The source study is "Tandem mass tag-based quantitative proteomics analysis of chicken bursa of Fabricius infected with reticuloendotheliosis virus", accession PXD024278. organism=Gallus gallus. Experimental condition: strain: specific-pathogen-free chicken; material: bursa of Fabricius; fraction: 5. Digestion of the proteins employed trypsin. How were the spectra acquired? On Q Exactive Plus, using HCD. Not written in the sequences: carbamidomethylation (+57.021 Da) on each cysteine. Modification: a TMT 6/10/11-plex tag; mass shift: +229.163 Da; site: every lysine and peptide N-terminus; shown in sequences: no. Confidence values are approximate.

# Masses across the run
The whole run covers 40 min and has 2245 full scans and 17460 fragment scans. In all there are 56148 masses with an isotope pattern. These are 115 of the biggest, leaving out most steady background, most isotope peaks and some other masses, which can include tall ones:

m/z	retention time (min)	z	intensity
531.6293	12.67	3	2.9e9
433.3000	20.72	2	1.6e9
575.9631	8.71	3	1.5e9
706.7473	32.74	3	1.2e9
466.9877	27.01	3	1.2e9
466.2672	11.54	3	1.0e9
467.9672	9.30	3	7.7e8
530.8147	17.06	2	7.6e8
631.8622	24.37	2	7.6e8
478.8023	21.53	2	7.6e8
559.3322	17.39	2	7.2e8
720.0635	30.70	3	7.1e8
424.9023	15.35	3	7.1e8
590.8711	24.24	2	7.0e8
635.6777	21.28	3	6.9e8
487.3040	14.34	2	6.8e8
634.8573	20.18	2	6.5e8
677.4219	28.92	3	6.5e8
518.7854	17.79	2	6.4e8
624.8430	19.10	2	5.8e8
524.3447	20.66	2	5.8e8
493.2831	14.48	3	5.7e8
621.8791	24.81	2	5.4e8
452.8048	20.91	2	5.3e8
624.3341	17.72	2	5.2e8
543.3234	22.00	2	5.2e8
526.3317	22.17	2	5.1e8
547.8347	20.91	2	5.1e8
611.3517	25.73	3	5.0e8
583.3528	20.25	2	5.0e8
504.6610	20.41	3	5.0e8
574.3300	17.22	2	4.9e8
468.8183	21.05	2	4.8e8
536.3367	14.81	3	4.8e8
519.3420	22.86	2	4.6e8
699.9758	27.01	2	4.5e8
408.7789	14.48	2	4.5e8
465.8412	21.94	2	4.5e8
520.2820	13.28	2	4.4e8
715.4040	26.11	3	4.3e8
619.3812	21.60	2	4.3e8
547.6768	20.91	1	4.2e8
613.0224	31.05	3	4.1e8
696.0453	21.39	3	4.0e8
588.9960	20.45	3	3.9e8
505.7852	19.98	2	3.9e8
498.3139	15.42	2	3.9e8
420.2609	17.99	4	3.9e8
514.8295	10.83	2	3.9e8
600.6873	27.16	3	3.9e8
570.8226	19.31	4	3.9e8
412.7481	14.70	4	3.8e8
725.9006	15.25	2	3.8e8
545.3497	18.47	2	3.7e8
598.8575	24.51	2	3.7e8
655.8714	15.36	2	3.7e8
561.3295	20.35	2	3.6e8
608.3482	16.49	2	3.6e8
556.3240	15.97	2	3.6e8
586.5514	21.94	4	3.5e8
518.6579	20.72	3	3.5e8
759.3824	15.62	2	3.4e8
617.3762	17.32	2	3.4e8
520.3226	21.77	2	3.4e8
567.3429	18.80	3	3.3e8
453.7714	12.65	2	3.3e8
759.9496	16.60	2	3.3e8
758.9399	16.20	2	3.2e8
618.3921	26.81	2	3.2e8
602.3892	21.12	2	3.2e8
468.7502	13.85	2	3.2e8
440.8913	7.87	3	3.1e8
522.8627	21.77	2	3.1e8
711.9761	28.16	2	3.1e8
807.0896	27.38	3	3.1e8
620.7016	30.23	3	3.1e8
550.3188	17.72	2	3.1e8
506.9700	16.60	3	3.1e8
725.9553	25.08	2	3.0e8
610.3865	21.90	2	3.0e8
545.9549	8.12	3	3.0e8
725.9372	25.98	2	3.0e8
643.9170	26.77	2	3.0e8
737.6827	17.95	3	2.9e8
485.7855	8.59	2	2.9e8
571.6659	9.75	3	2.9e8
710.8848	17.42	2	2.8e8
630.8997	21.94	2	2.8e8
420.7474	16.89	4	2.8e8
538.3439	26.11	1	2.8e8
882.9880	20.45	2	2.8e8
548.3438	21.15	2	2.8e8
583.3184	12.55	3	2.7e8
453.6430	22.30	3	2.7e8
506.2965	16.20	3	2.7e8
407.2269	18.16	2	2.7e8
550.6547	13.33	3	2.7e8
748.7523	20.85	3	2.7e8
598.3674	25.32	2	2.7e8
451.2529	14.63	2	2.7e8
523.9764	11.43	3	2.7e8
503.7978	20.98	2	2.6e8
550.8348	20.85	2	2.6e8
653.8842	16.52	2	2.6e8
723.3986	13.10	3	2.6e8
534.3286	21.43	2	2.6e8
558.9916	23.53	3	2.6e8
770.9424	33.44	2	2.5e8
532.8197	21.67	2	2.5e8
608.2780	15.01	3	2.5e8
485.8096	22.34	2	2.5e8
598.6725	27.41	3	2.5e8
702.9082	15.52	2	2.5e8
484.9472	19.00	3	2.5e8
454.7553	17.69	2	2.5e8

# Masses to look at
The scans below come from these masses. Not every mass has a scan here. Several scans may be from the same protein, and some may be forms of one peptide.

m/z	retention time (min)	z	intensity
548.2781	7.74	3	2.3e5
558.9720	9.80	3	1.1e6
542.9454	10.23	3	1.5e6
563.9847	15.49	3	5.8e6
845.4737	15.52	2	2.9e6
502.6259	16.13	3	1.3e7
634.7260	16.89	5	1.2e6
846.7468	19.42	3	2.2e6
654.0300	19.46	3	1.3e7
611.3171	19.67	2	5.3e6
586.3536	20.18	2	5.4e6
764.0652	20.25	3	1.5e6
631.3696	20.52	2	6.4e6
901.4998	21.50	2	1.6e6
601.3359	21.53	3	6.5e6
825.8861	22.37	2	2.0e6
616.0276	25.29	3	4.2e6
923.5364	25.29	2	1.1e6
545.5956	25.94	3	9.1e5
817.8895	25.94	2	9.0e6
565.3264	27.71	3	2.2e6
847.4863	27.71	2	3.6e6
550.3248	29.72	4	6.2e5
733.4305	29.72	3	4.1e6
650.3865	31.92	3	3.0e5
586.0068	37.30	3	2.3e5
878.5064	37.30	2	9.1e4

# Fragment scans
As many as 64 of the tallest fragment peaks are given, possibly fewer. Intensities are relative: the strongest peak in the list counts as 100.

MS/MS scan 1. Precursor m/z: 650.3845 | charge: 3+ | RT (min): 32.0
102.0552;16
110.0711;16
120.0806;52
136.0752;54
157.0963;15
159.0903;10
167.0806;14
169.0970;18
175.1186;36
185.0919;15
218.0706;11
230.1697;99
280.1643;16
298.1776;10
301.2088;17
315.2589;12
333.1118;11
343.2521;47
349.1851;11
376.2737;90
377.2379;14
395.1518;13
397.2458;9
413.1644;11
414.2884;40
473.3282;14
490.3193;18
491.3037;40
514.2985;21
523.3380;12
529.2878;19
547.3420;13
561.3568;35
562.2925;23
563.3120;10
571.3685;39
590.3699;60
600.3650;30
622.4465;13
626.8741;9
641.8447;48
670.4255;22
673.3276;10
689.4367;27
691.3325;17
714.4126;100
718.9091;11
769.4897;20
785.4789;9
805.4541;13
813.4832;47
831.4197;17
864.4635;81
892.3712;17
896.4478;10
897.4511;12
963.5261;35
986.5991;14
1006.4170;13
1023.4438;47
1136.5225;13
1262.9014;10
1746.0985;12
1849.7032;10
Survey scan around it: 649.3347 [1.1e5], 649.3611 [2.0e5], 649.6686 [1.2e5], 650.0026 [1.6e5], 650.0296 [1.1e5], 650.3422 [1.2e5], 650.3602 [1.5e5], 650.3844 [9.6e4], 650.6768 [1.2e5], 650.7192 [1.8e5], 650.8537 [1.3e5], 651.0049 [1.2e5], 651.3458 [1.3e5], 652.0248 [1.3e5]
Peptide: FLATSDVPSLVVDK - 0.99
Ions assigned:
imm. F: 120.0806
cleaved tag: 230.1697
y1: 376.2737
b1: 377.2379
internal VPSL: 397.2458
b2: 490.3193
y2: 491.3037
b3: 561.3568
y3: 590.3699
y4: 689.4367
b6: 864.4635
b7: 963.5261
y7: 986.5991

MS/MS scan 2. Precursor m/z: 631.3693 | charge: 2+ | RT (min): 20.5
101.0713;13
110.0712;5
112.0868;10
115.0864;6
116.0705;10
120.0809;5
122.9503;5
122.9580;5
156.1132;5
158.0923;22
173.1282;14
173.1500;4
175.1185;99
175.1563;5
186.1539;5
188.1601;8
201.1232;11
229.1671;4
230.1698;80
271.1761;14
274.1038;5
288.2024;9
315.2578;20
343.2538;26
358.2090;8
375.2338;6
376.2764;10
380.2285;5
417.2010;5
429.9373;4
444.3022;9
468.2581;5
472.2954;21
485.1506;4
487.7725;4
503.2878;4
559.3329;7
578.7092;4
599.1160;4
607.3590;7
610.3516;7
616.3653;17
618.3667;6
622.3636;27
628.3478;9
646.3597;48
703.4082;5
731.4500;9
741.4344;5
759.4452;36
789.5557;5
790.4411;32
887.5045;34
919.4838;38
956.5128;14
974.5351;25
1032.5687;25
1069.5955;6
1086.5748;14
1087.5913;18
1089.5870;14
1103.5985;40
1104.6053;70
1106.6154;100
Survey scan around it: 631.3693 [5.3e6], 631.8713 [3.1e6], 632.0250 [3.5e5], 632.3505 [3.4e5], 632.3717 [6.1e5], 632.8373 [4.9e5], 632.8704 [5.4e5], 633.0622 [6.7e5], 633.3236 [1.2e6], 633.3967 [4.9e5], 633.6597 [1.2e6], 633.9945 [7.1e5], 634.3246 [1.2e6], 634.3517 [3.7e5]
Peptide: LESSIQSLR - 0.99
Ions assigned:
imm. Q: 101.0713
imm. R-NH3: 112.0868
y1-NH3: 158.0923
internal SI-CO: 173.1282
y1: 175.1185
internal SI: 201.1232
cleaved tag: 230.1698
y2-NH3: 271.1761
y2: 288.2024
a1: 315.2578
b1: 343.2538
y3-NH3: 358.2090
y3: 375.2338
a2: 444.3022
b2: 472.2954
y4: 503.2878
b3: 559.3329
a4: 618.3667
parent-H2O 2+: 622.3636
b4-H2O: 628.3478
b4: 646.3597
y6: 703.4082
a5: 731.4500
b5-H2O: 741.4344
b5: 759.4452
y7: 790.4411
b6: 887.5045
y8: 919.4838
b7: 974.5351

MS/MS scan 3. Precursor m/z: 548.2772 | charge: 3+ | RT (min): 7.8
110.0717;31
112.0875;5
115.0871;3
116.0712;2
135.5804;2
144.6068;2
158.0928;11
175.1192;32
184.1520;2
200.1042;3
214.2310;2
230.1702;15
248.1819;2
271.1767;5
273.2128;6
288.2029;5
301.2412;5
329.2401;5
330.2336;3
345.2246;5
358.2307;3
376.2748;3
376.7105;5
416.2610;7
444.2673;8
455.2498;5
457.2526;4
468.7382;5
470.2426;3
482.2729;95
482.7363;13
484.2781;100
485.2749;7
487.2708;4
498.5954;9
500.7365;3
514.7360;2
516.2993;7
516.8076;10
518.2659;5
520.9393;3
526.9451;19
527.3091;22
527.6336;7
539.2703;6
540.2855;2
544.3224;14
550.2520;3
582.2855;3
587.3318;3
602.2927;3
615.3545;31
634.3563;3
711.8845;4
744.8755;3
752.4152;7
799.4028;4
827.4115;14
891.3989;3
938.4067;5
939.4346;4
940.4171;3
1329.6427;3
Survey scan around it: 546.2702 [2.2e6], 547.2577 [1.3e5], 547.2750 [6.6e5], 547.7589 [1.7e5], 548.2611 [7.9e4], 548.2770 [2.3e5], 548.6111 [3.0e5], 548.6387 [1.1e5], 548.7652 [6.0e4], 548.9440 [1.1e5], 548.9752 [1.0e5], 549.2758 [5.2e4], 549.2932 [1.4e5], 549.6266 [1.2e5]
Peptide: QEQM(ox)EHAQAGLR - 0.99
Ions assigned:
imm. H: 110.0717
imm. R-NH3: 112.0875
y2 2+: 144.6068
y1-NH3: 158.0928
y1: 175.1192
cleaved tag: 230.1702
y2-NH3: 271.1767
y2: 288.2029
a1: 330.2336
y3: 345.2246
b1: 358.2307
y7 2+: 376.7105
y4: 416.2610
b2-NH3: 470.2426
b2: 487.2708
b6 2+: 514.7360
parent-CH4SO 3+: 526.9451
y5: 544.3224
b7 2+: 550.2520
a3: 587.3318
y6: 615.3545
y7: 752.4152
b5-CH4SO: 827.4115
b5: 891.3989

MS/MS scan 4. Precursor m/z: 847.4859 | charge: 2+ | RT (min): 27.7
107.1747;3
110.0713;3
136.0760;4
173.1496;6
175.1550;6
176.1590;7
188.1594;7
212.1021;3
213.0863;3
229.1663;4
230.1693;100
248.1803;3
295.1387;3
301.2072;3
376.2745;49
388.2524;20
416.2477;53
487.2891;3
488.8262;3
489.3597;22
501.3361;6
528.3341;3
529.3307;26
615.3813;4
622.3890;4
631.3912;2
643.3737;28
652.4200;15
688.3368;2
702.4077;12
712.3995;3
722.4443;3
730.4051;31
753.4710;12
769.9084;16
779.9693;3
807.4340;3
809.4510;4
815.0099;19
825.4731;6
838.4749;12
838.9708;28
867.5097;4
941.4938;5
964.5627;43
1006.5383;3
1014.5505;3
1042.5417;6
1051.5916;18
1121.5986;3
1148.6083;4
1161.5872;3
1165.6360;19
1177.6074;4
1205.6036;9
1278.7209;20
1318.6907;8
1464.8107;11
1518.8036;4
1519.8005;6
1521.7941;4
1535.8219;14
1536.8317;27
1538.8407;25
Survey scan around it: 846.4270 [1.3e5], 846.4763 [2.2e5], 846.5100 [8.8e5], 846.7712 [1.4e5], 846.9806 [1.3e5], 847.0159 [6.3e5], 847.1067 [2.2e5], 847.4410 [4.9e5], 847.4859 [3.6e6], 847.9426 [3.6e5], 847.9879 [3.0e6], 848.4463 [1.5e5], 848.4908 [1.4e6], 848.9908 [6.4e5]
Peptide: WLNSPNTYLK - 0.99
Ions assigned:
imm. Y: 136.0760
internal PN: 212.1021
cleaved tag: 230.1693
y1: 376.2745
a1: 388.2524
b1: 416.2477
y2: 489.3597
a2: 501.3361
b2: 529.3307
a3: 615.3813
b3: 643.3737
y3: 652.4200
a4: 702.4077
b4-H2O: 712.3995
b4: 730.4051
y4: 753.4710
b5-H2O: 809.4510
parent-H2O 2+: 838.4749
parent-NH3 2+: 838.9708
y5: 867.5097
b6: 941.4938
y6: 964.5627
a7: 1014.5505
b7: 1042.5417
y7: 1051.5916
y8-NH3: 1148.6083
y8: 1165.6360
a8: 1177.6074
b8: 1205.6036
y9: 1278.7209
b9: 1318.6907

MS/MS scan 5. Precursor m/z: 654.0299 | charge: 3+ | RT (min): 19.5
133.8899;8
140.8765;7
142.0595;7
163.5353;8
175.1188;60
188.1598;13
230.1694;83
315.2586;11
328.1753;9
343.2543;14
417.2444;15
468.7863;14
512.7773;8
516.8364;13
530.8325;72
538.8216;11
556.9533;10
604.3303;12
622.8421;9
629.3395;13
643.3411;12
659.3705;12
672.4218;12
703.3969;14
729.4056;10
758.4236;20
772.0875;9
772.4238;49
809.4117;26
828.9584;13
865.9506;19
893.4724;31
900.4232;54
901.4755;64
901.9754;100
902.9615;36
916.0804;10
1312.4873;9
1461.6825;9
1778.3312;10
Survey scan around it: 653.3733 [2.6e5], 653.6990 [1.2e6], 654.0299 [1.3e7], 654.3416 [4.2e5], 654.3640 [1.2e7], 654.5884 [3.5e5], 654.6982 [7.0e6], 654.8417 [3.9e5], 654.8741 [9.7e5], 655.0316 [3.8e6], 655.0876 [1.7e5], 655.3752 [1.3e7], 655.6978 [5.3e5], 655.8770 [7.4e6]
Peptide: LCTVKPCPELER - 0.99
Ions assigned:
y1: 175.1188
cleaved tag: 230.1694
a1: 315.2586
b1: 343.2543
y3: 417.2444
b5 2+: 530.8325
b3: 604.3303
y8 2+: 629.3395
y5: 643.3411
b7 2+: 659.3705
b4: 703.3969
y10 2+: 729.4056
b9 2+: 772.4238
y11 2+: 809.4117
b10 2+: 828.9584
b11 2+: 893.4724
y7: 900.4232

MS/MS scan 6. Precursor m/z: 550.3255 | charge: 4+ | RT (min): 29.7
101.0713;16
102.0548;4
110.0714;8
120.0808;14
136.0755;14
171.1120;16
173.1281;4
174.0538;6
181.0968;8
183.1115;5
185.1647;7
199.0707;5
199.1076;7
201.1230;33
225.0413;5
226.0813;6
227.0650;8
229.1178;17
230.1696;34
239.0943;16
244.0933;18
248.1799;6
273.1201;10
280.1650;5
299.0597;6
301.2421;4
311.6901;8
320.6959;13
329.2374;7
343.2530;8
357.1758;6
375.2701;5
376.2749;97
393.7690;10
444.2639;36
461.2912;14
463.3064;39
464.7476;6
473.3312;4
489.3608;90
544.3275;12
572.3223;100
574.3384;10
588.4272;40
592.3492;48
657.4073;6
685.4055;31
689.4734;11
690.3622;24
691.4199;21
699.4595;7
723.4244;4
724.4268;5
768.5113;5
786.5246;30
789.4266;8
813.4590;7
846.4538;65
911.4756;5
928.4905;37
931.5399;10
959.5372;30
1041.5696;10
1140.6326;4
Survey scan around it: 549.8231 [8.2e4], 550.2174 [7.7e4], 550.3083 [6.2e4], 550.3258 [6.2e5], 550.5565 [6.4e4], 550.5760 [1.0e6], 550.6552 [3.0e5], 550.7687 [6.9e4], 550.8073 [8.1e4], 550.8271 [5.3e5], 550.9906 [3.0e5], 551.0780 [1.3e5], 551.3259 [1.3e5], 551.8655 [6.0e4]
Peptide: VDQIQDIVTGNPTVIK - 0.99
Ions assigned:
imm. Q: 101.0713
internal PT-CO: 171.1120
internal VT-CO: 173.1281
internal PT-H2O: 181.0968
internal VT-H2O: 183.1115
internal PT: 199.1076
internal VT: 201.1230
internal DI: 229.1178
cleaved tag: 230.1696
internal DQ: 244.0933
internal TGN: 273.1201
a1: 301.2421
b1: 329.2374
internal DQI: 357.1758
y1: 376.2749
y5 2+: 393.7690
b2: 444.2639
y2: 489.3608
a3: 544.3275
b3: 572.3223
y3: 588.4272
a4: 657.4073
b4: 685.4055
y4: 689.4734
y5-H2O: 768.5113
y5: 786.5246
b5: 813.4590
b6: 928.4905
b7: 1041.5696
b8: 1140.6326

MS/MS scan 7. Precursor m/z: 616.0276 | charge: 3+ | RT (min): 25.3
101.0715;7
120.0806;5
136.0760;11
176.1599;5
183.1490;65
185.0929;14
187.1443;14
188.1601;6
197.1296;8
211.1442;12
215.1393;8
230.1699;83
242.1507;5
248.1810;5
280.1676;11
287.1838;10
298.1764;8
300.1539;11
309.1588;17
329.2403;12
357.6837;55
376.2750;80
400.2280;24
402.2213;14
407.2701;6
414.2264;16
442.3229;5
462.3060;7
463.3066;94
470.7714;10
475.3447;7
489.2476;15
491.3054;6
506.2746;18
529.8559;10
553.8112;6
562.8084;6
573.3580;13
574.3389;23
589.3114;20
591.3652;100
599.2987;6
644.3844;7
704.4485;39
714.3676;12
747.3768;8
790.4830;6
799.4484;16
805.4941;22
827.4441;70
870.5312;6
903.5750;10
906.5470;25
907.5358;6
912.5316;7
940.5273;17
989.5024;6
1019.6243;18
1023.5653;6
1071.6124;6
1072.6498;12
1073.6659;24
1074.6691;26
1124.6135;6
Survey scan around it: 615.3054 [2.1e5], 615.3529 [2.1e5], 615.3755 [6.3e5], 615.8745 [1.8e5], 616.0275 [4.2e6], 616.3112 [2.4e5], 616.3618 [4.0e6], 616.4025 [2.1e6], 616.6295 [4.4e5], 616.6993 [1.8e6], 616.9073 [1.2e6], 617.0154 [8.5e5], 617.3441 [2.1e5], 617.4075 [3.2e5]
Peptide: GDSQPILTTLQSK - 0.99
Ions assigned:
imm. Q: 101.0715
internal PI-CO: 183.1490
internal LT-CO: 187.1443
internal LT-H2O: 197.1296
internal PI: 211.1442
internal LT: 215.1393
cleaved tag: 230.1699
internal LQ: 242.1507
y3-H2O 2+: 287.1838
y1: 376.2750
b2: 402.2213
y2: 463.3066
b3: 489.2476
y3-H2O: 573.3580
y3-NH3: 574.3389
y3: 591.3652
b4-H2O: 599.2987
y4: 704.4485
b5: 714.3676
a6: 799.4484
y5: 805.4941
b6: 827.4441
y6: 906.5470
a7: 912.5316
b7: 940.5273
y7: 1019.6243
b8-H2O: 1023.5653
b9-H2O: 1124.6135

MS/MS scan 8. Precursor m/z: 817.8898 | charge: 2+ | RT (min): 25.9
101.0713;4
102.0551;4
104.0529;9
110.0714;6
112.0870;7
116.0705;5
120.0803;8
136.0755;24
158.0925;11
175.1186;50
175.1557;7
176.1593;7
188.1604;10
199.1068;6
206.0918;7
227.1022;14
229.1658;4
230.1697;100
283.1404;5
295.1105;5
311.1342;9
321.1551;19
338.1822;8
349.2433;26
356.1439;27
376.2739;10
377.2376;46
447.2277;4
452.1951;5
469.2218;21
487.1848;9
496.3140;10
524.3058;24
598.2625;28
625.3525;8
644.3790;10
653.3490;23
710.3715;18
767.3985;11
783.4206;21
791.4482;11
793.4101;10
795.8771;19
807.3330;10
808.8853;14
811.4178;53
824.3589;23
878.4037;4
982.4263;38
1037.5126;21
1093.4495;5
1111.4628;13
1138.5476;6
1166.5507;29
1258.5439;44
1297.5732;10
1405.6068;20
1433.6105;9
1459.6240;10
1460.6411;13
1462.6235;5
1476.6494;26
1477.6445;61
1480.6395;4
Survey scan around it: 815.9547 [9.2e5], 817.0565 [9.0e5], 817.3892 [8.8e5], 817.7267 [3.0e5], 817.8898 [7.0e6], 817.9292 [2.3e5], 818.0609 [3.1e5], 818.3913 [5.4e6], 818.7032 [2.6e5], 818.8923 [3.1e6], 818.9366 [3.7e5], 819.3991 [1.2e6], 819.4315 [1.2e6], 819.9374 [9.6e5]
Peptide: FFEGTPEEMYR - 0.99
Ions assigned:
imm. E: 102.0551
imm. M: 104.0529
imm. R-NH3: 112.0870
imm. F: 120.0803
imm. Y: 136.0755
y1-NH3: 158.0925
y1: 175.1186
internal TP: 199.1068
internal PE: 227.1022
cleaved tag: 230.1697
internal MY: 295.1105
y2-NH3: 321.1551
y2: 338.1822
a1: 349.2433
internal PEE: 356.1439
b1: 377.2376
y3-NH3: 452.1951
y3: 469.2218
internal PEEM: 487.1848
a2: 496.3140
b2: 524.3058
y4: 598.2625
a3: 625.3525
b3: 653.3490
b4: 710.3715
a5: 783.4206
b5-H2O: 793.4101
y6-NH3: 807.3330
parent-H2O 2+: 808.8853
b5: 811.4178
y6: 824.3589
y8: 982.4263
b7: 1037.5126
y9-H2O: 1093.4495
y9: 1111.4628
b8: 1166.5507
y10: 1258.5439

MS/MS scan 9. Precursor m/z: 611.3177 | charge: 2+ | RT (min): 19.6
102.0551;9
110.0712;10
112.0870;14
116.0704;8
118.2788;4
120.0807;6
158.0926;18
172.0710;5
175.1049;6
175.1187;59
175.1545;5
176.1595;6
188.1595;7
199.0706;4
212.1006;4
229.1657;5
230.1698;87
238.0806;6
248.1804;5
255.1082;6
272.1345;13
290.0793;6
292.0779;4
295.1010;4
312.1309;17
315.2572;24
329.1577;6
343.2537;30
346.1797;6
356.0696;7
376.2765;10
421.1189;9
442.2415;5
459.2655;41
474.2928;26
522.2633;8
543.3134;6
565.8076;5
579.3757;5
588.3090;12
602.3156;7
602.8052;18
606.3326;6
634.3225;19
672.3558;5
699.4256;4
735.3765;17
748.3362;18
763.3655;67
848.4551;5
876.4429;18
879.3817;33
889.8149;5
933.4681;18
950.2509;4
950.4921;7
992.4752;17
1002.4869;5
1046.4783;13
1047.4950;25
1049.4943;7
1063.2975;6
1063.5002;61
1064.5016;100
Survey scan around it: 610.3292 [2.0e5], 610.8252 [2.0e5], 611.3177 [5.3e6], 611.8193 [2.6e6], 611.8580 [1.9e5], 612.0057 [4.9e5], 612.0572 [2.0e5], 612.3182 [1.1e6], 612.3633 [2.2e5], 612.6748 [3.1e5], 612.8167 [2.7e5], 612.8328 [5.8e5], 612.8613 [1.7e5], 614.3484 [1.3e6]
Peptide: LMCELGNR - 0.99
Ions assigned:
imm. E: 102.0551
imm. R-NH3: 112.0870
y1-NH3: 158.0926
internal GN: 172.0710
y1: 175.1187
cleaved tag: 230.1698
y2-NH3: 272.1345
internal CE: 290.0793
internal MC: 292.0779
a1: 315.2572
y3-NH3: 329.1577
b1: 343.2537
y3: 346.1797
internal MCE: 421.1189
y4-NH3: 442.2415
y4: 459.2655
b2: 474.2928
y5: 588.3090
parent-H2O 2+: 602.3156
parent-NH3 2+: 602.8052
a3: 606.3326
b3: 634.3225
y6: 748.3362
b4: 763.3655
a5: 848.4551
b5: 876.4429
y7: 879.3817
b6: 933.4681

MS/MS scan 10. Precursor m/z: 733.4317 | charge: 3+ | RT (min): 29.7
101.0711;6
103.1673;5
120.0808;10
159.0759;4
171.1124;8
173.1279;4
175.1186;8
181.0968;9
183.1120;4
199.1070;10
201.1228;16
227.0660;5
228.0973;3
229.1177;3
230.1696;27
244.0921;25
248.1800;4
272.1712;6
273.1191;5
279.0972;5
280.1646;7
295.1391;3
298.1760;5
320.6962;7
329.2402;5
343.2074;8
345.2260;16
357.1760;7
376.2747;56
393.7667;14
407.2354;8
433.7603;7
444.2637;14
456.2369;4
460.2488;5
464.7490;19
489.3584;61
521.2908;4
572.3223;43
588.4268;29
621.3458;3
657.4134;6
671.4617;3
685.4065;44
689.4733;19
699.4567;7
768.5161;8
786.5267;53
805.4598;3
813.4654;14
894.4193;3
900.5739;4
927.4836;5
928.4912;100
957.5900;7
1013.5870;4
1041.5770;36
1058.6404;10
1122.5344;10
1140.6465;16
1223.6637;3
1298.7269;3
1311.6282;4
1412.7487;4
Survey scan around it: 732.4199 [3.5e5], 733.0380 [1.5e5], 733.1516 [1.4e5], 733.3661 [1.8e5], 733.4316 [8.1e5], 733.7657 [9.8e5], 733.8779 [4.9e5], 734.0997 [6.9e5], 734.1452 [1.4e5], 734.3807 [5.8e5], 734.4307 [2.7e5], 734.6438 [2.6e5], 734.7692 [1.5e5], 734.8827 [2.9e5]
The same neutral mass as scan 6, in a different charge state and at about the same time. The peaks in common include scan 6's b7, b8, y1, y2, y3, y4, y5 and y5 2+.
Peptide: VDQIQDIVTGNPTVIK - 0.99
Ions assigned:
imm. Q: 101.0711
internal TG: 159.0759
internal PT-CO: 171.1124
internal VT-CO: 173.1279
internal PT-H2O: 181.0968
internal VT-H2O: 183.1120
internal PT: 199.1070
internal VT: 201.1228
internal DI: 229.1177
cleaved tag: 230.1696
internal DQ: 244.0921
internal TGN: 273.1191
internal PTV-H2O: 280.1646
internal PTV: 298.1760
b1: 329.2402
internal DQI: 357.1760
y1: 376.2747
y5 2+: 393.7667
b2: 444.2637
y2: 489.3584
b3: 572.3223
y3: 588.4268
a4: 657.4134
y4-H2O: 671.4617
b4: 685.4065
y4: 689.4733
y5-H2O: 768.5161
y5: 786.5267
b5: 813.4654
y6: 900.5739
b6: 928.4912
y7: 957.5900
a7: 1013.5870
b7: 1041.5770
y8: 1058.6404
b8: 1140.6465
b11: 1412.7487

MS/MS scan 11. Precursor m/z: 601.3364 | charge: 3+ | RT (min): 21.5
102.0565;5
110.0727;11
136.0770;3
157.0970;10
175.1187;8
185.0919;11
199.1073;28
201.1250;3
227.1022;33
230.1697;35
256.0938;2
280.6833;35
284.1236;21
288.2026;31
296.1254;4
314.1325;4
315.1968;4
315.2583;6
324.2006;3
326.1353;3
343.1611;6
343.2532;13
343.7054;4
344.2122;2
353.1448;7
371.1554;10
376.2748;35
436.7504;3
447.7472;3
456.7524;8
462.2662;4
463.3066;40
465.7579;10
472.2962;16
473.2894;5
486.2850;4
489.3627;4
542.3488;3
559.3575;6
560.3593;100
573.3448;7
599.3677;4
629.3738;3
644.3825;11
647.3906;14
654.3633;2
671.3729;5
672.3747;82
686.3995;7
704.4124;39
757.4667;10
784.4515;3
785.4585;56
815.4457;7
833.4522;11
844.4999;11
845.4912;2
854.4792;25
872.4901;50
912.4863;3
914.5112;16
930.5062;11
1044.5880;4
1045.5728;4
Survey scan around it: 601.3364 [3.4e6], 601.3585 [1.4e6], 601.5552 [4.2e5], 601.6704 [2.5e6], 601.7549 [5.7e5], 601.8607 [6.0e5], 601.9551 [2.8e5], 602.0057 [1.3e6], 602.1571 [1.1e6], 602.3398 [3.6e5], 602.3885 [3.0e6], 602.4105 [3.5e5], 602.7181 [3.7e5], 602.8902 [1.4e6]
Peptide: IEEALSPEGSPSK - 0.99
Ions assigned:
internal SP-CO: 157.0970
internal SP: 185.0919
internal PE-CO: 199.1073
internal LS: 201.1250
internal PE: 227.1022
cleaved tag: 230.1697
y3 2+: 280.6833
internal PEG: 284.1236
internal SPE-H2O: 296.1254
internal SPE: 314.1325
y4-H2O 2+: 315.1968
a1: 315.2583
y4 2+: 324.2006
b1: 343.2532
y5-H2O 2+: 343.7054
internal SPEG: 371.1554
y1: 376.2748
y7-H2O 2+: 456.7524
y2: 463.3066
y7 2+: 465.7579
b2: 472.2962
y3-H2O: 542.3488
y3: 560.3593
a3: 573.3448
a4: 644.3825
y4: 647.3906
b4-H2O: 654.3633
b4: 672.3747
y5-H2O: 686.3995
y5: 704.4124
a5: 757.4667
b5: 785.4585
y6-H2O: 815.4457
y6: 833.4522
a6: 844.4999
b6-H2O: 854.4792
b6: 872.4901
y7: 930.5062

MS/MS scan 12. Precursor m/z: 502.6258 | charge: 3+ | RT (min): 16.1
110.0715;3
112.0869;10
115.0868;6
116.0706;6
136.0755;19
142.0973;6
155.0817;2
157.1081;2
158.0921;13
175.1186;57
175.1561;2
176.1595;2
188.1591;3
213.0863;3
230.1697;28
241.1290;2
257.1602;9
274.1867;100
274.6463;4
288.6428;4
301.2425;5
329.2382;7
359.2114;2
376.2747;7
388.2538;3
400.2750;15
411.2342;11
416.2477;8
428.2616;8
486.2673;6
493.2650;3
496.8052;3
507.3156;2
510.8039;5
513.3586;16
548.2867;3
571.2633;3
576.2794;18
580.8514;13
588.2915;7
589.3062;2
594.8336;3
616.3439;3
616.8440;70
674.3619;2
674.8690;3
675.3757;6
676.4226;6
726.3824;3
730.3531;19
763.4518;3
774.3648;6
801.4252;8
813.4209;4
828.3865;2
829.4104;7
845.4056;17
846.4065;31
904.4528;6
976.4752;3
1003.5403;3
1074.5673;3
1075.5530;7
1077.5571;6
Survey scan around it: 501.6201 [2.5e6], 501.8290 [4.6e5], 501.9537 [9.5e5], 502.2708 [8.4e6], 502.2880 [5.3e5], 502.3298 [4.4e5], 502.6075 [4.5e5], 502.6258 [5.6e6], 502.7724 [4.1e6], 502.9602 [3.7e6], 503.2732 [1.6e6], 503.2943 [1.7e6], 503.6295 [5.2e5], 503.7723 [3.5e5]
Peptide: VAIYSTRPDVR - 0.99
Ions assigned:
imm. R-NH3: 112.0869
imm. Y: 136.0755
y1-H2O: 157.1081
y1-NH3: 158.0921
y1: 175.1186
internal PD: 213.0863
cleaved tag: 230.1697
y2-NH3: 257.1602
y2: 274.1867
a1: 301.2425
b1: 329.2382
b2: 400.2750
y4: 486.2673
b7 2+: 510.8039
b3: 513.3586
b9 2+: 616.8440
b4: 676.4226
y6-NH3: 726.3824
b5: 763.4518
y7-NH3: 813.4209
y8-NH3: 976.4752

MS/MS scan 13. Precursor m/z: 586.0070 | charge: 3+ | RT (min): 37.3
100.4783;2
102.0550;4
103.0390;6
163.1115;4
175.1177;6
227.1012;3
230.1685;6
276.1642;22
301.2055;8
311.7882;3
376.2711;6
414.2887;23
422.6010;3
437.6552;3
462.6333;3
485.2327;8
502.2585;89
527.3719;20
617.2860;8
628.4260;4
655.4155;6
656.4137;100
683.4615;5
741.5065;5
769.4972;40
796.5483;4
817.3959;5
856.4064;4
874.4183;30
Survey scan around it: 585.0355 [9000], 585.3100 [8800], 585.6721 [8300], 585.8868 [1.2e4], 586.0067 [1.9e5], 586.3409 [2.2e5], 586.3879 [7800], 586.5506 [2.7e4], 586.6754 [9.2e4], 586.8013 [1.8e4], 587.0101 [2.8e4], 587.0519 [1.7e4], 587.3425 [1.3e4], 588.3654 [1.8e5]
Peptide: ALIEILGSLDPETR - 0.99
Ions assigned:
imm. E: 102.0550
y1: 175.1177
internal PE: 227.1012
cleaved tag: 230.1685
y2: 276.1642
b1: 301.2055
b2: 414.2887
y4-NH3: 485.2327
y4: 502.2585
b3: 527.3719
y5: 617.2860
b4: 656.4137
a5: 741.5065
b5: 769.4972
y7: 817.3959
y8-H2O: 856.4064
y8: 874.4183

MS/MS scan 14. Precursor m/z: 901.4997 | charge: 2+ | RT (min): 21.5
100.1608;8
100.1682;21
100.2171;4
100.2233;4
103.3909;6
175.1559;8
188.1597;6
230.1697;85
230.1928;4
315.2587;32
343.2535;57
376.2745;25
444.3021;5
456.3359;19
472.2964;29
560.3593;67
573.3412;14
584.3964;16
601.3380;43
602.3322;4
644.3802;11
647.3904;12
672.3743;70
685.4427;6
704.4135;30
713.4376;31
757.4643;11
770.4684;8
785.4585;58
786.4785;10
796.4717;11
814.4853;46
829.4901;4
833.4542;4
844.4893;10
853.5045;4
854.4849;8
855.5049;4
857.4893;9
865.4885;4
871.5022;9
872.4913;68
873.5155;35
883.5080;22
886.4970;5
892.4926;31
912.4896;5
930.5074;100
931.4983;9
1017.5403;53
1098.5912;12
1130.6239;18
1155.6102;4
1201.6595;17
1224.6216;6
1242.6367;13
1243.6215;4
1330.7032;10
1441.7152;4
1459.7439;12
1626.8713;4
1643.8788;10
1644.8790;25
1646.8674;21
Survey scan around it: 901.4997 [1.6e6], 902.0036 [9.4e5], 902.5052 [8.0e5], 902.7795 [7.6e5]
Same neutral mass as scan 11, in a different charge state and at about the same time. Shared peaks include scan 11's b5, b6, y1, y3, y4, y5, y6 and y7.
Peptide: IEEALSPEGSPSK - 0.99
Ions assigned:
cleaved tag: 230.1697
a1: 315.2587
b1: 343.2535
y1: 376.2745
a2: 444.3021
b2: 472.2964
y3: 560.3593
a3: 573.3412
b3: 601.3380
a4: 644.3802
y4: 647.3904
b4: 672.3743
y5: 704.4135
a5: 757.4643
b5: 785.4585
y6: 833.4542
b6-H2O: 854.4849
b6: 872.4913
parent-H2O 2+: 892.4926
y7-H2O: 912.4896
y7: 930.5074
y8: 1017.5403
b8: 1098.5912
y9: 1130.6239
b9: 1155.6102
y10: 1201.6595
b10-H2O: 1224.6216
b10: 1242.6367
y11: 1330.7032
y12: 1459.7439

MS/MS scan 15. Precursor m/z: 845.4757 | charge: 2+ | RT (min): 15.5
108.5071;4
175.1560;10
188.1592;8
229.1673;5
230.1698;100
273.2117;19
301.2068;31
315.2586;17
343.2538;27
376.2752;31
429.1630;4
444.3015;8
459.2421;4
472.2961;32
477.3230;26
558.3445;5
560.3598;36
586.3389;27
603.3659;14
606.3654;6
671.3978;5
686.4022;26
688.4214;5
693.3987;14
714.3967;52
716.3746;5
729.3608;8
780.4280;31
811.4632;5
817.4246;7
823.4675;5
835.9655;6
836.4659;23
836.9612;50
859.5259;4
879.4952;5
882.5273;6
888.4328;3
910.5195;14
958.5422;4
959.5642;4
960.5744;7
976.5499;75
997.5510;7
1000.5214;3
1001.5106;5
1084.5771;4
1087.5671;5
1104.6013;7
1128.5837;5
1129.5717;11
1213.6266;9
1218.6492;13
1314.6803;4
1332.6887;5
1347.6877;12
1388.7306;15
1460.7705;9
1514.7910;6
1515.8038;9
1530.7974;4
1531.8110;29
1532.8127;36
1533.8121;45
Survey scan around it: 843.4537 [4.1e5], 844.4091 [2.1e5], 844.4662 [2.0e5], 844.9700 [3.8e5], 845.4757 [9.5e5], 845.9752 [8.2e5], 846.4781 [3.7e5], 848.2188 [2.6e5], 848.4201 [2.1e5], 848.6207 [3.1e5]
Peptide: APSEDTGLQPSK via the M+2 peak - 0.30; or LEEEEAEVKR - 0.10; or other - 0.60
Another sequence also explains some of the peaks.
Ions assigned, assuming the first:
cleaved tag: 230.1698
a1: 273.2117
b1: 301.2068
y1: 376.2752
y3: 560.3598
y4-NH3: 671.3978
y4: 688.4214
b5: 729.3608
parent-NH3 2+: 835.9655
parent-NH3 2+ isotope: 836.4659
parent-NH3 2+ 2nd isotope: 836.9612
y7: 959.5642
y7 isotope: 960.5744
b8: 1000.5214
b9: 1128.5837

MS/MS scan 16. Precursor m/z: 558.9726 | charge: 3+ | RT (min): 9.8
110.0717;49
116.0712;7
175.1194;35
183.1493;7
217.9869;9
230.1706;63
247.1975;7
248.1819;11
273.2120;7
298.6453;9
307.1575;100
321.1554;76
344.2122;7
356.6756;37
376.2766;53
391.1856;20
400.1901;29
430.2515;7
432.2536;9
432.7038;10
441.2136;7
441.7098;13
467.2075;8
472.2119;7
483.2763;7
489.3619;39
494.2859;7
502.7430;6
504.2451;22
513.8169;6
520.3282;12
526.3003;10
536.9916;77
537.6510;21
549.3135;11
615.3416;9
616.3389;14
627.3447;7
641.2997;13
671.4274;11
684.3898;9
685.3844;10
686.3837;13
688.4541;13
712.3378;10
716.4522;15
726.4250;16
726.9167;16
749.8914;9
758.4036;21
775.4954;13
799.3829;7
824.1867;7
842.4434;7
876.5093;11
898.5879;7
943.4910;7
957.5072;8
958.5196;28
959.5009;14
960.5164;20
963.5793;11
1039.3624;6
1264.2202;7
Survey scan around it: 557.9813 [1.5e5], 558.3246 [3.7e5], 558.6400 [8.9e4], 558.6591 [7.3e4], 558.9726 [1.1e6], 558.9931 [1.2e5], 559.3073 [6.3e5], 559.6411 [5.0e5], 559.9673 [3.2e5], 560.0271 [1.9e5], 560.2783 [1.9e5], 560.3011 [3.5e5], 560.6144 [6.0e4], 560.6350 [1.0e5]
Peptide: NCHASTSQALK - 0.99
Ions assigned:
imm. H: 110.0717
cleaved tag: 230.1706
b3 2+: 321.1554
b1: 344.2122
b4 2+: 356.6756
y1: 376.2766
b5-H2O 2+: 391.1856
b5 2+: 400.1901
y6-NH3 2+: 430.2515
b6-H2O 2+: 441.7098
y2: 489.3619
b2: 504.2451
b3: 641.2997
y4-NH3: 671.4274
y4: 688.4541
b4: 712.3378
y5: 775.4954
b5: 799.3829
y7: 963.5793

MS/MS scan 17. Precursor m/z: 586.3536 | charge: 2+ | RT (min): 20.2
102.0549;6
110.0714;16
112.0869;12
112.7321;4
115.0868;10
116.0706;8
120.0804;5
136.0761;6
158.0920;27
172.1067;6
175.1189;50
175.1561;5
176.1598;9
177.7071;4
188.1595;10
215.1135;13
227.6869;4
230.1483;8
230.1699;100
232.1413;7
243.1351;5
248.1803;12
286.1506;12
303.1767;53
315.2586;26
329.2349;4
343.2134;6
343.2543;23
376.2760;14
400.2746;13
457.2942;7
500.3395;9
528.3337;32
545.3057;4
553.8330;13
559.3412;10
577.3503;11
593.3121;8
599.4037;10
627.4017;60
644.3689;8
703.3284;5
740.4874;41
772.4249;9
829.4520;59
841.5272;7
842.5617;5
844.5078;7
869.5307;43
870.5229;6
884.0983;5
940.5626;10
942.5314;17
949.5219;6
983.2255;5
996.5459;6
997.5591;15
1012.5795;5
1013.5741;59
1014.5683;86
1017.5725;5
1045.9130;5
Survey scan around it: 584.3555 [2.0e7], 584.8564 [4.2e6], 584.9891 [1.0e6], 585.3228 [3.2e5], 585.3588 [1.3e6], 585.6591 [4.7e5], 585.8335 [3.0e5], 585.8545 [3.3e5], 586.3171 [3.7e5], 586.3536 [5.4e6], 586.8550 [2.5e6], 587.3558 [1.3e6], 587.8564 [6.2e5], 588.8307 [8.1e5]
Peptide: LGGAVLEAGR - 0.99
Ions assigned:
imm. E: 102.0549
imm. R-NH3: 112.0869
y1-NH3: 158.0920
y1: 175.1189
y2-NH3: 215.1135
cleaved tag: 230.1699
y2: 232.1413
internal LE: 243.1351
y3-NH3: 286.1506
y3: 303.1767
a1: 315.2586
b1: 343.2543
b2: 400.2746
b3: 457.2942
a4: 500.3395
b4: 528.3337
y5: 545.3057
parent-H2O 2+: 577.3503
a5: 599.4037
b5: 627.4017
y6: 644.3689
b6: 740.4874
y8: 772.4249
y9: 829.4520
b7: 869.5307
b8: 940.5626

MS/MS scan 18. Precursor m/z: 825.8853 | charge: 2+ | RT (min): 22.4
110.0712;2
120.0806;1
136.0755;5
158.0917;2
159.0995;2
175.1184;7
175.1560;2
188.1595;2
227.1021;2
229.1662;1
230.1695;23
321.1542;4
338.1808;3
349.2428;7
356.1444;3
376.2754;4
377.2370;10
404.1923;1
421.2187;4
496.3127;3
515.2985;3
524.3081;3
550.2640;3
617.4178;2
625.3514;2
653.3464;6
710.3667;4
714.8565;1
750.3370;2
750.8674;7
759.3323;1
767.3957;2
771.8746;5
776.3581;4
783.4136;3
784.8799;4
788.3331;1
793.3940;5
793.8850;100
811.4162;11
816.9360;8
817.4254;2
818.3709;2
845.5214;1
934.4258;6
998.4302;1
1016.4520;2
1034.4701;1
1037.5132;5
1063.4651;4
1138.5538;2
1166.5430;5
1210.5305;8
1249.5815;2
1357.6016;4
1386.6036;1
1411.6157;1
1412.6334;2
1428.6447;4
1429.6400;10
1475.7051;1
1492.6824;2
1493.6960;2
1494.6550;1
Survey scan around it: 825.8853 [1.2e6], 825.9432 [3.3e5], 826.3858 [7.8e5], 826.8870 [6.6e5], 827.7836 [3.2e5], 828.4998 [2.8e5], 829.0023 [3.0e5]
Relative to scan 8, the neutral mass is about 15.99 Da heavier. Recurring here: scan 8's b2, b3, b4, b5, b7, b8, y1 and y2. Shifted by that mass: that scan's y8 to 998.4302.
Peptide: FFEGTPEEM(ox)YR - 0.99
Ions assigned:
imm. F: 120.0806
imm. Y: 136.0755
y1-NH3: 158.0917
y1: 175.1184
cleaved tag: 230.1695
y2-NH3: 321.1542
y2: 338.1808
a1: 349.2428
internal PEE: 356.1444
b1: 377.2370
y3-CH4SO: 421.2187
a2: 496.3127
b2: 524.3081
y4-CH4SO: 550.2640
a3: 625.3514
b3: 653.3464
b4: 710.3667
y6-CH4SO: 776.3581
parent-CH4SO 2+: 793.8850
b5: 811.4162
y8-CH4SO: 934.4258
y8: 998.4302
b7: 1037.5132
y9-CH4SO: 1063.4651
a8: 1138.5538
b8: 1166.5430
y10-CH4SO: 1210.5305
b9-CH4SO: 1249.5815

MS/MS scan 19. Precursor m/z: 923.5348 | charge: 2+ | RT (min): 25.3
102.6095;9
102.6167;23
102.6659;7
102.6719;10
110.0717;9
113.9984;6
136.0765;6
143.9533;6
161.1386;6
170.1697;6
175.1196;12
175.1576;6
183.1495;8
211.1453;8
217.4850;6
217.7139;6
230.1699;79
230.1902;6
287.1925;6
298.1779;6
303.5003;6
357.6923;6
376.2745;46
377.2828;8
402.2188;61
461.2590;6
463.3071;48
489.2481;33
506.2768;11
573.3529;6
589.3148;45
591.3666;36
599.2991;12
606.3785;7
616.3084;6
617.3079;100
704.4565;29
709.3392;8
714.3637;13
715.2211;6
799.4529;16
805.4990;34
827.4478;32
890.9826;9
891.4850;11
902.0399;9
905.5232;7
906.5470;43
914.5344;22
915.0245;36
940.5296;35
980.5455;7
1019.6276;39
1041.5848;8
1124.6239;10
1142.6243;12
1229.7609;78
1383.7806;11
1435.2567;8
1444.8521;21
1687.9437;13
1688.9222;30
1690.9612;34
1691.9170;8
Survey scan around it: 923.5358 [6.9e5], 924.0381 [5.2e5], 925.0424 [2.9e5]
Same neutral mass as scan 7, in a different charge state and at about the same time. Shared peaks include that scan's b7, y1, y2, y3, y4, y5, y6 and y7.
Peptide: GDSQPILTTLQSK - 0.99
Ions assigned:
internal PI-CO: 183.1495
internal PI: 211.1453
cleaved tag: 230.1699
b1: 287.1925
y1: 376.2745
b2: 402.2188
a3: 461.2590
y2: 463.3071
b3: 489.2481
y3-H2O: 573.3529
a4: 589.3148
y3: 591.3666
b4-H2O: 599.2991
y9-H2O 2+: 606.3785
b4: 617.3079
y4: 704.4565
b5: 714.3637
a6: 799.4529
y5: 805.4990
b6: 827.4478
y6: 906.5470
parent-H2O 2+: 914.5344
parent-NH3 2+: 915.0245
b7: 940.5296
y7: 1019.6276
b8: 1041.5848
b9-H2O: 1124.6239
b9: 1142.6243
y9: 1229.7609
b11: 1383.7806
y11: 1444.8521

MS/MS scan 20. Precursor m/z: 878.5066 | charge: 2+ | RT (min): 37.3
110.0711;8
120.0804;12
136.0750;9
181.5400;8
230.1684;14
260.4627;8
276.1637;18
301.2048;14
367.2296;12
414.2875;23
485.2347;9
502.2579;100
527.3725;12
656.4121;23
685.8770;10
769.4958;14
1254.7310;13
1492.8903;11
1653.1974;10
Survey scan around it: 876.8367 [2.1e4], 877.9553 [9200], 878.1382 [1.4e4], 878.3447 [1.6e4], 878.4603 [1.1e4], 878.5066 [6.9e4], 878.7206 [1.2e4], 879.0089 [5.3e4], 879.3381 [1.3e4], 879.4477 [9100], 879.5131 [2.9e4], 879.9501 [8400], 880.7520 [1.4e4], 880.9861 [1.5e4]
Same neutral mass as scan 13, at another charge and at about the same time. Shared peaks include that scan's b1, b2, b3, b4, b5, y2 and y4.
Peptide: ALIEILGSLDPETR - 0.99
Ions assigned:
cleaved tag: 230.1684
y2: 276.1637
b1: 301.2048
b2: 414.2875
y4-NH3: 485.2347
y4: 502.2579
b3: 527.3725
b4: 656.4121
b5: 769.4958
b10: 1254.7310

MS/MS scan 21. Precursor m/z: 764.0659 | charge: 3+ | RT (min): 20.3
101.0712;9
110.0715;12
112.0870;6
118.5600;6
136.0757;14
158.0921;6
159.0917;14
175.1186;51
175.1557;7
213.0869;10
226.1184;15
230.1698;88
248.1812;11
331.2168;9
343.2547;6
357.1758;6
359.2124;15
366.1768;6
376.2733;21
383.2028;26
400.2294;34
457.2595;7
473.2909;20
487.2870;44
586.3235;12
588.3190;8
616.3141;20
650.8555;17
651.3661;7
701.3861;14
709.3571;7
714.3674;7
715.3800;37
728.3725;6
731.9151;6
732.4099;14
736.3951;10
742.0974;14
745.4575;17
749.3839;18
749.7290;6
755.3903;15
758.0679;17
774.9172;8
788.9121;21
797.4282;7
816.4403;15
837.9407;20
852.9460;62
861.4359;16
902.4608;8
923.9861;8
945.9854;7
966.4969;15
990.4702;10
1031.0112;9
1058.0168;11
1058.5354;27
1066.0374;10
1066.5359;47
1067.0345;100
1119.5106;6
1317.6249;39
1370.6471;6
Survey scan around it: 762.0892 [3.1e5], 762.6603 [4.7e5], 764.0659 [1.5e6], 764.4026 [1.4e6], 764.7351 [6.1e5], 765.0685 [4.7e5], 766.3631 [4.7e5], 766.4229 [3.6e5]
Peptide: EQEKPTEEFQWPQR - 0.99
Ions assigned:
imm. Q: 101.0712
imm. R-NH3: 112.0870
y1-NH3: 158.0921
imm. W: 159.0917
y1: 175.1186
internal PQ: 226.1184
cleaved tag: 230.1698
a1: 331.2168
b1: 359.2124
y3-NH3: 383.2028
y3: 400.2294
b4 2+: 487.2870
a3: 588.3190
b3: 616.3141
b7 2+: 650.8555
y5: 714.3674
b8 2+: 715.3800
parent-H2O 3+: 758.0679
b9 2+: 788.9121
y11 2+: 837.9407
b10 2+: 852.9460
y6: 861.4359
y12 2+: 902.4608
b11 2+: 945.9854
y13 2+: 966.4969
y7: 990.4702
b13 2+: 1058.5354
y8: 1119.5106
y10: 1317.6249

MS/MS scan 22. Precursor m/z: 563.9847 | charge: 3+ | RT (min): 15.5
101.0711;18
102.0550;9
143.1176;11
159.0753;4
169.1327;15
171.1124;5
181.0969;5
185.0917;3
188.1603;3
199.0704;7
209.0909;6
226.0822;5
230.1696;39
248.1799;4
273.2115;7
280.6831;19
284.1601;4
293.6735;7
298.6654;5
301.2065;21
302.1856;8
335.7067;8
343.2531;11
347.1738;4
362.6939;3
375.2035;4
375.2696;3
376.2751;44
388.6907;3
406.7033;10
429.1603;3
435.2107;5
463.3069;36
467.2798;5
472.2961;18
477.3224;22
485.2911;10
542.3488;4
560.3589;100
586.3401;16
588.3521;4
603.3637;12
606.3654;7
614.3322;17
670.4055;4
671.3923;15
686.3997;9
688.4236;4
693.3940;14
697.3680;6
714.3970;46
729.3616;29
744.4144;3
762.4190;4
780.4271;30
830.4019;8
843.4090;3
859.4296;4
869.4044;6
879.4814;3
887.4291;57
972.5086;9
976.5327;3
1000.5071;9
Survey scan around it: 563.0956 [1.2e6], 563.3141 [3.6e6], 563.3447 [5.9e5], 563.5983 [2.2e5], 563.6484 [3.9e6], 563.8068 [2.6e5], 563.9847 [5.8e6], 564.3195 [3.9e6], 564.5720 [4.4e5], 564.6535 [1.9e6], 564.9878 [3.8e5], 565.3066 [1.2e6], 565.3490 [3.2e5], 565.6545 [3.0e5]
Peptide: APSEDTGLQPSK via the M+2 peak - 0.99
Ions assigned:
imm. Q: 101.0711
imm. E: 102.0550
internal GL-CO: 143.1176
internal TG: 159.0753
internal GL: 171.1124
internal PS: 185.0917
cleaved tag: 230.1696
a1: 273.2115
y3 2+: 280.6831
b1: 301.2065
y4-H2O 2+: 335.7067
y1: 376.2751
internal PSED: 429.1603
y2: 463.3069
b3-H2O: 467.2798
b3: 485.2911
y3-H2O: 542.3488
y3: 560.3589
a4: 586.3401
b4: 614.3322
y4-H2O: 670.4055
y4-NH3: 671.3923
y4: 688.4236
b5: 729.3616
b6: 830.4019
a7: 859.4296
b7: 887.4291
b8: 1000.5071

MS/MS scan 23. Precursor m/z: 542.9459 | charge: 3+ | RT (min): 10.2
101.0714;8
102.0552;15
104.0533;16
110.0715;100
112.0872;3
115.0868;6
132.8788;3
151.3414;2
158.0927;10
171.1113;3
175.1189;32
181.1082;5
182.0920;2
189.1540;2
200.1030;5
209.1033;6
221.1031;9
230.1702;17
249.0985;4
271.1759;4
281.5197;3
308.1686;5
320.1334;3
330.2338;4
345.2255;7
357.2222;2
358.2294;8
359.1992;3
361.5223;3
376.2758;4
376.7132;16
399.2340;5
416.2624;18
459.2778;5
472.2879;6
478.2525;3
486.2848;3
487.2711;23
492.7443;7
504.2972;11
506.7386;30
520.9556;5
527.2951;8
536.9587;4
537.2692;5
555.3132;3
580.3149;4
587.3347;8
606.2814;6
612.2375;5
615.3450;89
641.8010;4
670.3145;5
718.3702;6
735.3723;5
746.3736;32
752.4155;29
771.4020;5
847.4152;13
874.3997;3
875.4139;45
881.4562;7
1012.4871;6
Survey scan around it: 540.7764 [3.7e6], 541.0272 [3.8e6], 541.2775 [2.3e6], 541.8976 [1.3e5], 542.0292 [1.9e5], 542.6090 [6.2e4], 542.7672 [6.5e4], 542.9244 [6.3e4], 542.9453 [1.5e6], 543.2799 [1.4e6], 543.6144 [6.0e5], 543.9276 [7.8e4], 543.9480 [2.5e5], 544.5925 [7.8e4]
Against scan 3, this peptide measures about 15.99 Da lighter. Shared peaks include that scan's b1, b2, y1, y3, y4, y7 and y7 2+. Moved by the same mass, divided by the ion's charge: that scan's b5 to 875.4139, b6 2+ to 506.7386.
Peptide: QEQMEHAQAGLR - 0.99
Ions assigned:
imm. Q: 101.0714
imm. E: 102.0552
imm. M: 104.0533
imm. H: 110.0715
imm. R-NH3: 112.0872
y1-NH3: 158.0927
internal GL: 171.1113
y1: 175.1189
internal HA-CO: 181.1082
internal AQ: 200.1030
internal HA: 209.1033
cleaved tag: 230.1702
y2-NH3: 271.1759
a1: 330.2338
y3: 345.2255
b1: 358.2294
y7 2+: 376.7132
y4-NH3: 399.2340
y4: 416.2624
a2: 459.2778
b2: 487.2711
b6 2+: 506.7386
y5-NH3: 527.2951
parent-NH3 3+: 537.2692
a3: 587.3347
b8 2+: 606.2814
b9 2+: 641.8010
b10 2+: 670.3145
a4: 718.3702
b4: 746.3736
y7: 752.4155
a5: 847.4152
b5: 875.4139
y8: 881.4562
b6: 1012.4871

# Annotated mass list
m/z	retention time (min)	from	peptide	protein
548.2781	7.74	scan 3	QEQM(ox)EHAQAGLR	HIVEP2
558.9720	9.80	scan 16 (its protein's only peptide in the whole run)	NCHASTSQALK	RAD54L2 (rests on one peptide)
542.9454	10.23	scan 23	QEQMEHAQAGLR	HIVEP2
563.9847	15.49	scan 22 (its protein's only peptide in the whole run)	APSEDTGLQPSK via the M+2 peak	ARHGAP25 (rests on one peptide)
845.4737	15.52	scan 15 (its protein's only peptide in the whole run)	APSEDTGLQPSK via the M+2 peak (only a guess)	ARHGAP25, if the peptide is right (rests on one peptide)
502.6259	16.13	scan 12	VAIYSTRPDVR	Add3
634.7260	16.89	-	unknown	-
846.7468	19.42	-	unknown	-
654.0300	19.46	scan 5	LCTVKPCPELER	ACAP1
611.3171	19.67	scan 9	LMCELGNR	ACAP1
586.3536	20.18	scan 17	LGGAVLEAGR	ACAP1
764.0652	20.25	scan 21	EQEKPTEEFQWPQR	HIVEP2
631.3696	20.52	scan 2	LESSIQSLR	IQGAP2
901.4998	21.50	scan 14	IEEALSPEGSPSK	Add3
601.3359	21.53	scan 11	IEEALSPEGSPSK	Add3
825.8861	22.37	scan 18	FFEGTPEEM(ox)YR	HAGH
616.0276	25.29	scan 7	GDSQPILTTLQSK	IQGAP2
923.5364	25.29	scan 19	GDSQPILTTLQSK	IQGAP2
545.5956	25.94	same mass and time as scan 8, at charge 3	FFEGTPEEMYR	HAGH
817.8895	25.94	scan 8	FFEGTPEEMYR	HAGH
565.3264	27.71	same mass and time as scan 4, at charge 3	WLNSPNTYLK	Add3
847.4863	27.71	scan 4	WLNSPNTYLK	Add3
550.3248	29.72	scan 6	VDQIQDIVTGNPTVIK	IQGAP2
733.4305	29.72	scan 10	VDQIQDIVTGNPTVIK	IQGAP2
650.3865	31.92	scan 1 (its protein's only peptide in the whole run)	FLATSDVPSLVVDK	FOCAD (rests on one peptide)
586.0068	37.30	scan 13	ALIEILGSLDPETR	HAGH
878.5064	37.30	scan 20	ALIEILGSLDPETR	HAGH

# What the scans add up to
- Scans 2, 6, 7, 10 and 19: 3 peptides of IQ motif containing GTPase activating protein 2 (IQGAP2, A0A8V0Y7K9). These scans cover residues 637-649, 1034-1049 and 1127-1135 of its 1660 residues.
- Scans 3, 21 and 23: 2 peptides of HIVEP zinc finger 2 (HIVEP2, A0A8V0XT29). These scans cover residues 977-990 and 1172-1183 of its 2525 residues.
- Scans 4, 11, 12 and 14: 3 peptides of Gamma adducin (Add3, Q8AVB3). These scans cover residues 217-227, 439-448 and 671-683 of its 709 residues.
- Scans 5, 9 and 17: 3 peptides of Arf-GAP with coiled-coil, ANK repeat and PH domain-containing protein (ACAP1, A0A8V0XEN4). These scans cover residues 41-50, 314-325 and 455-462 of its 821 residues.
- Scans 8, 13, 18 and 20: 2 peptides of Hydroxyacylglutathione hydrolase, mitochondrial (HAGH, Q5ZI23). These scans cover residues 194-218 of its 310 residues.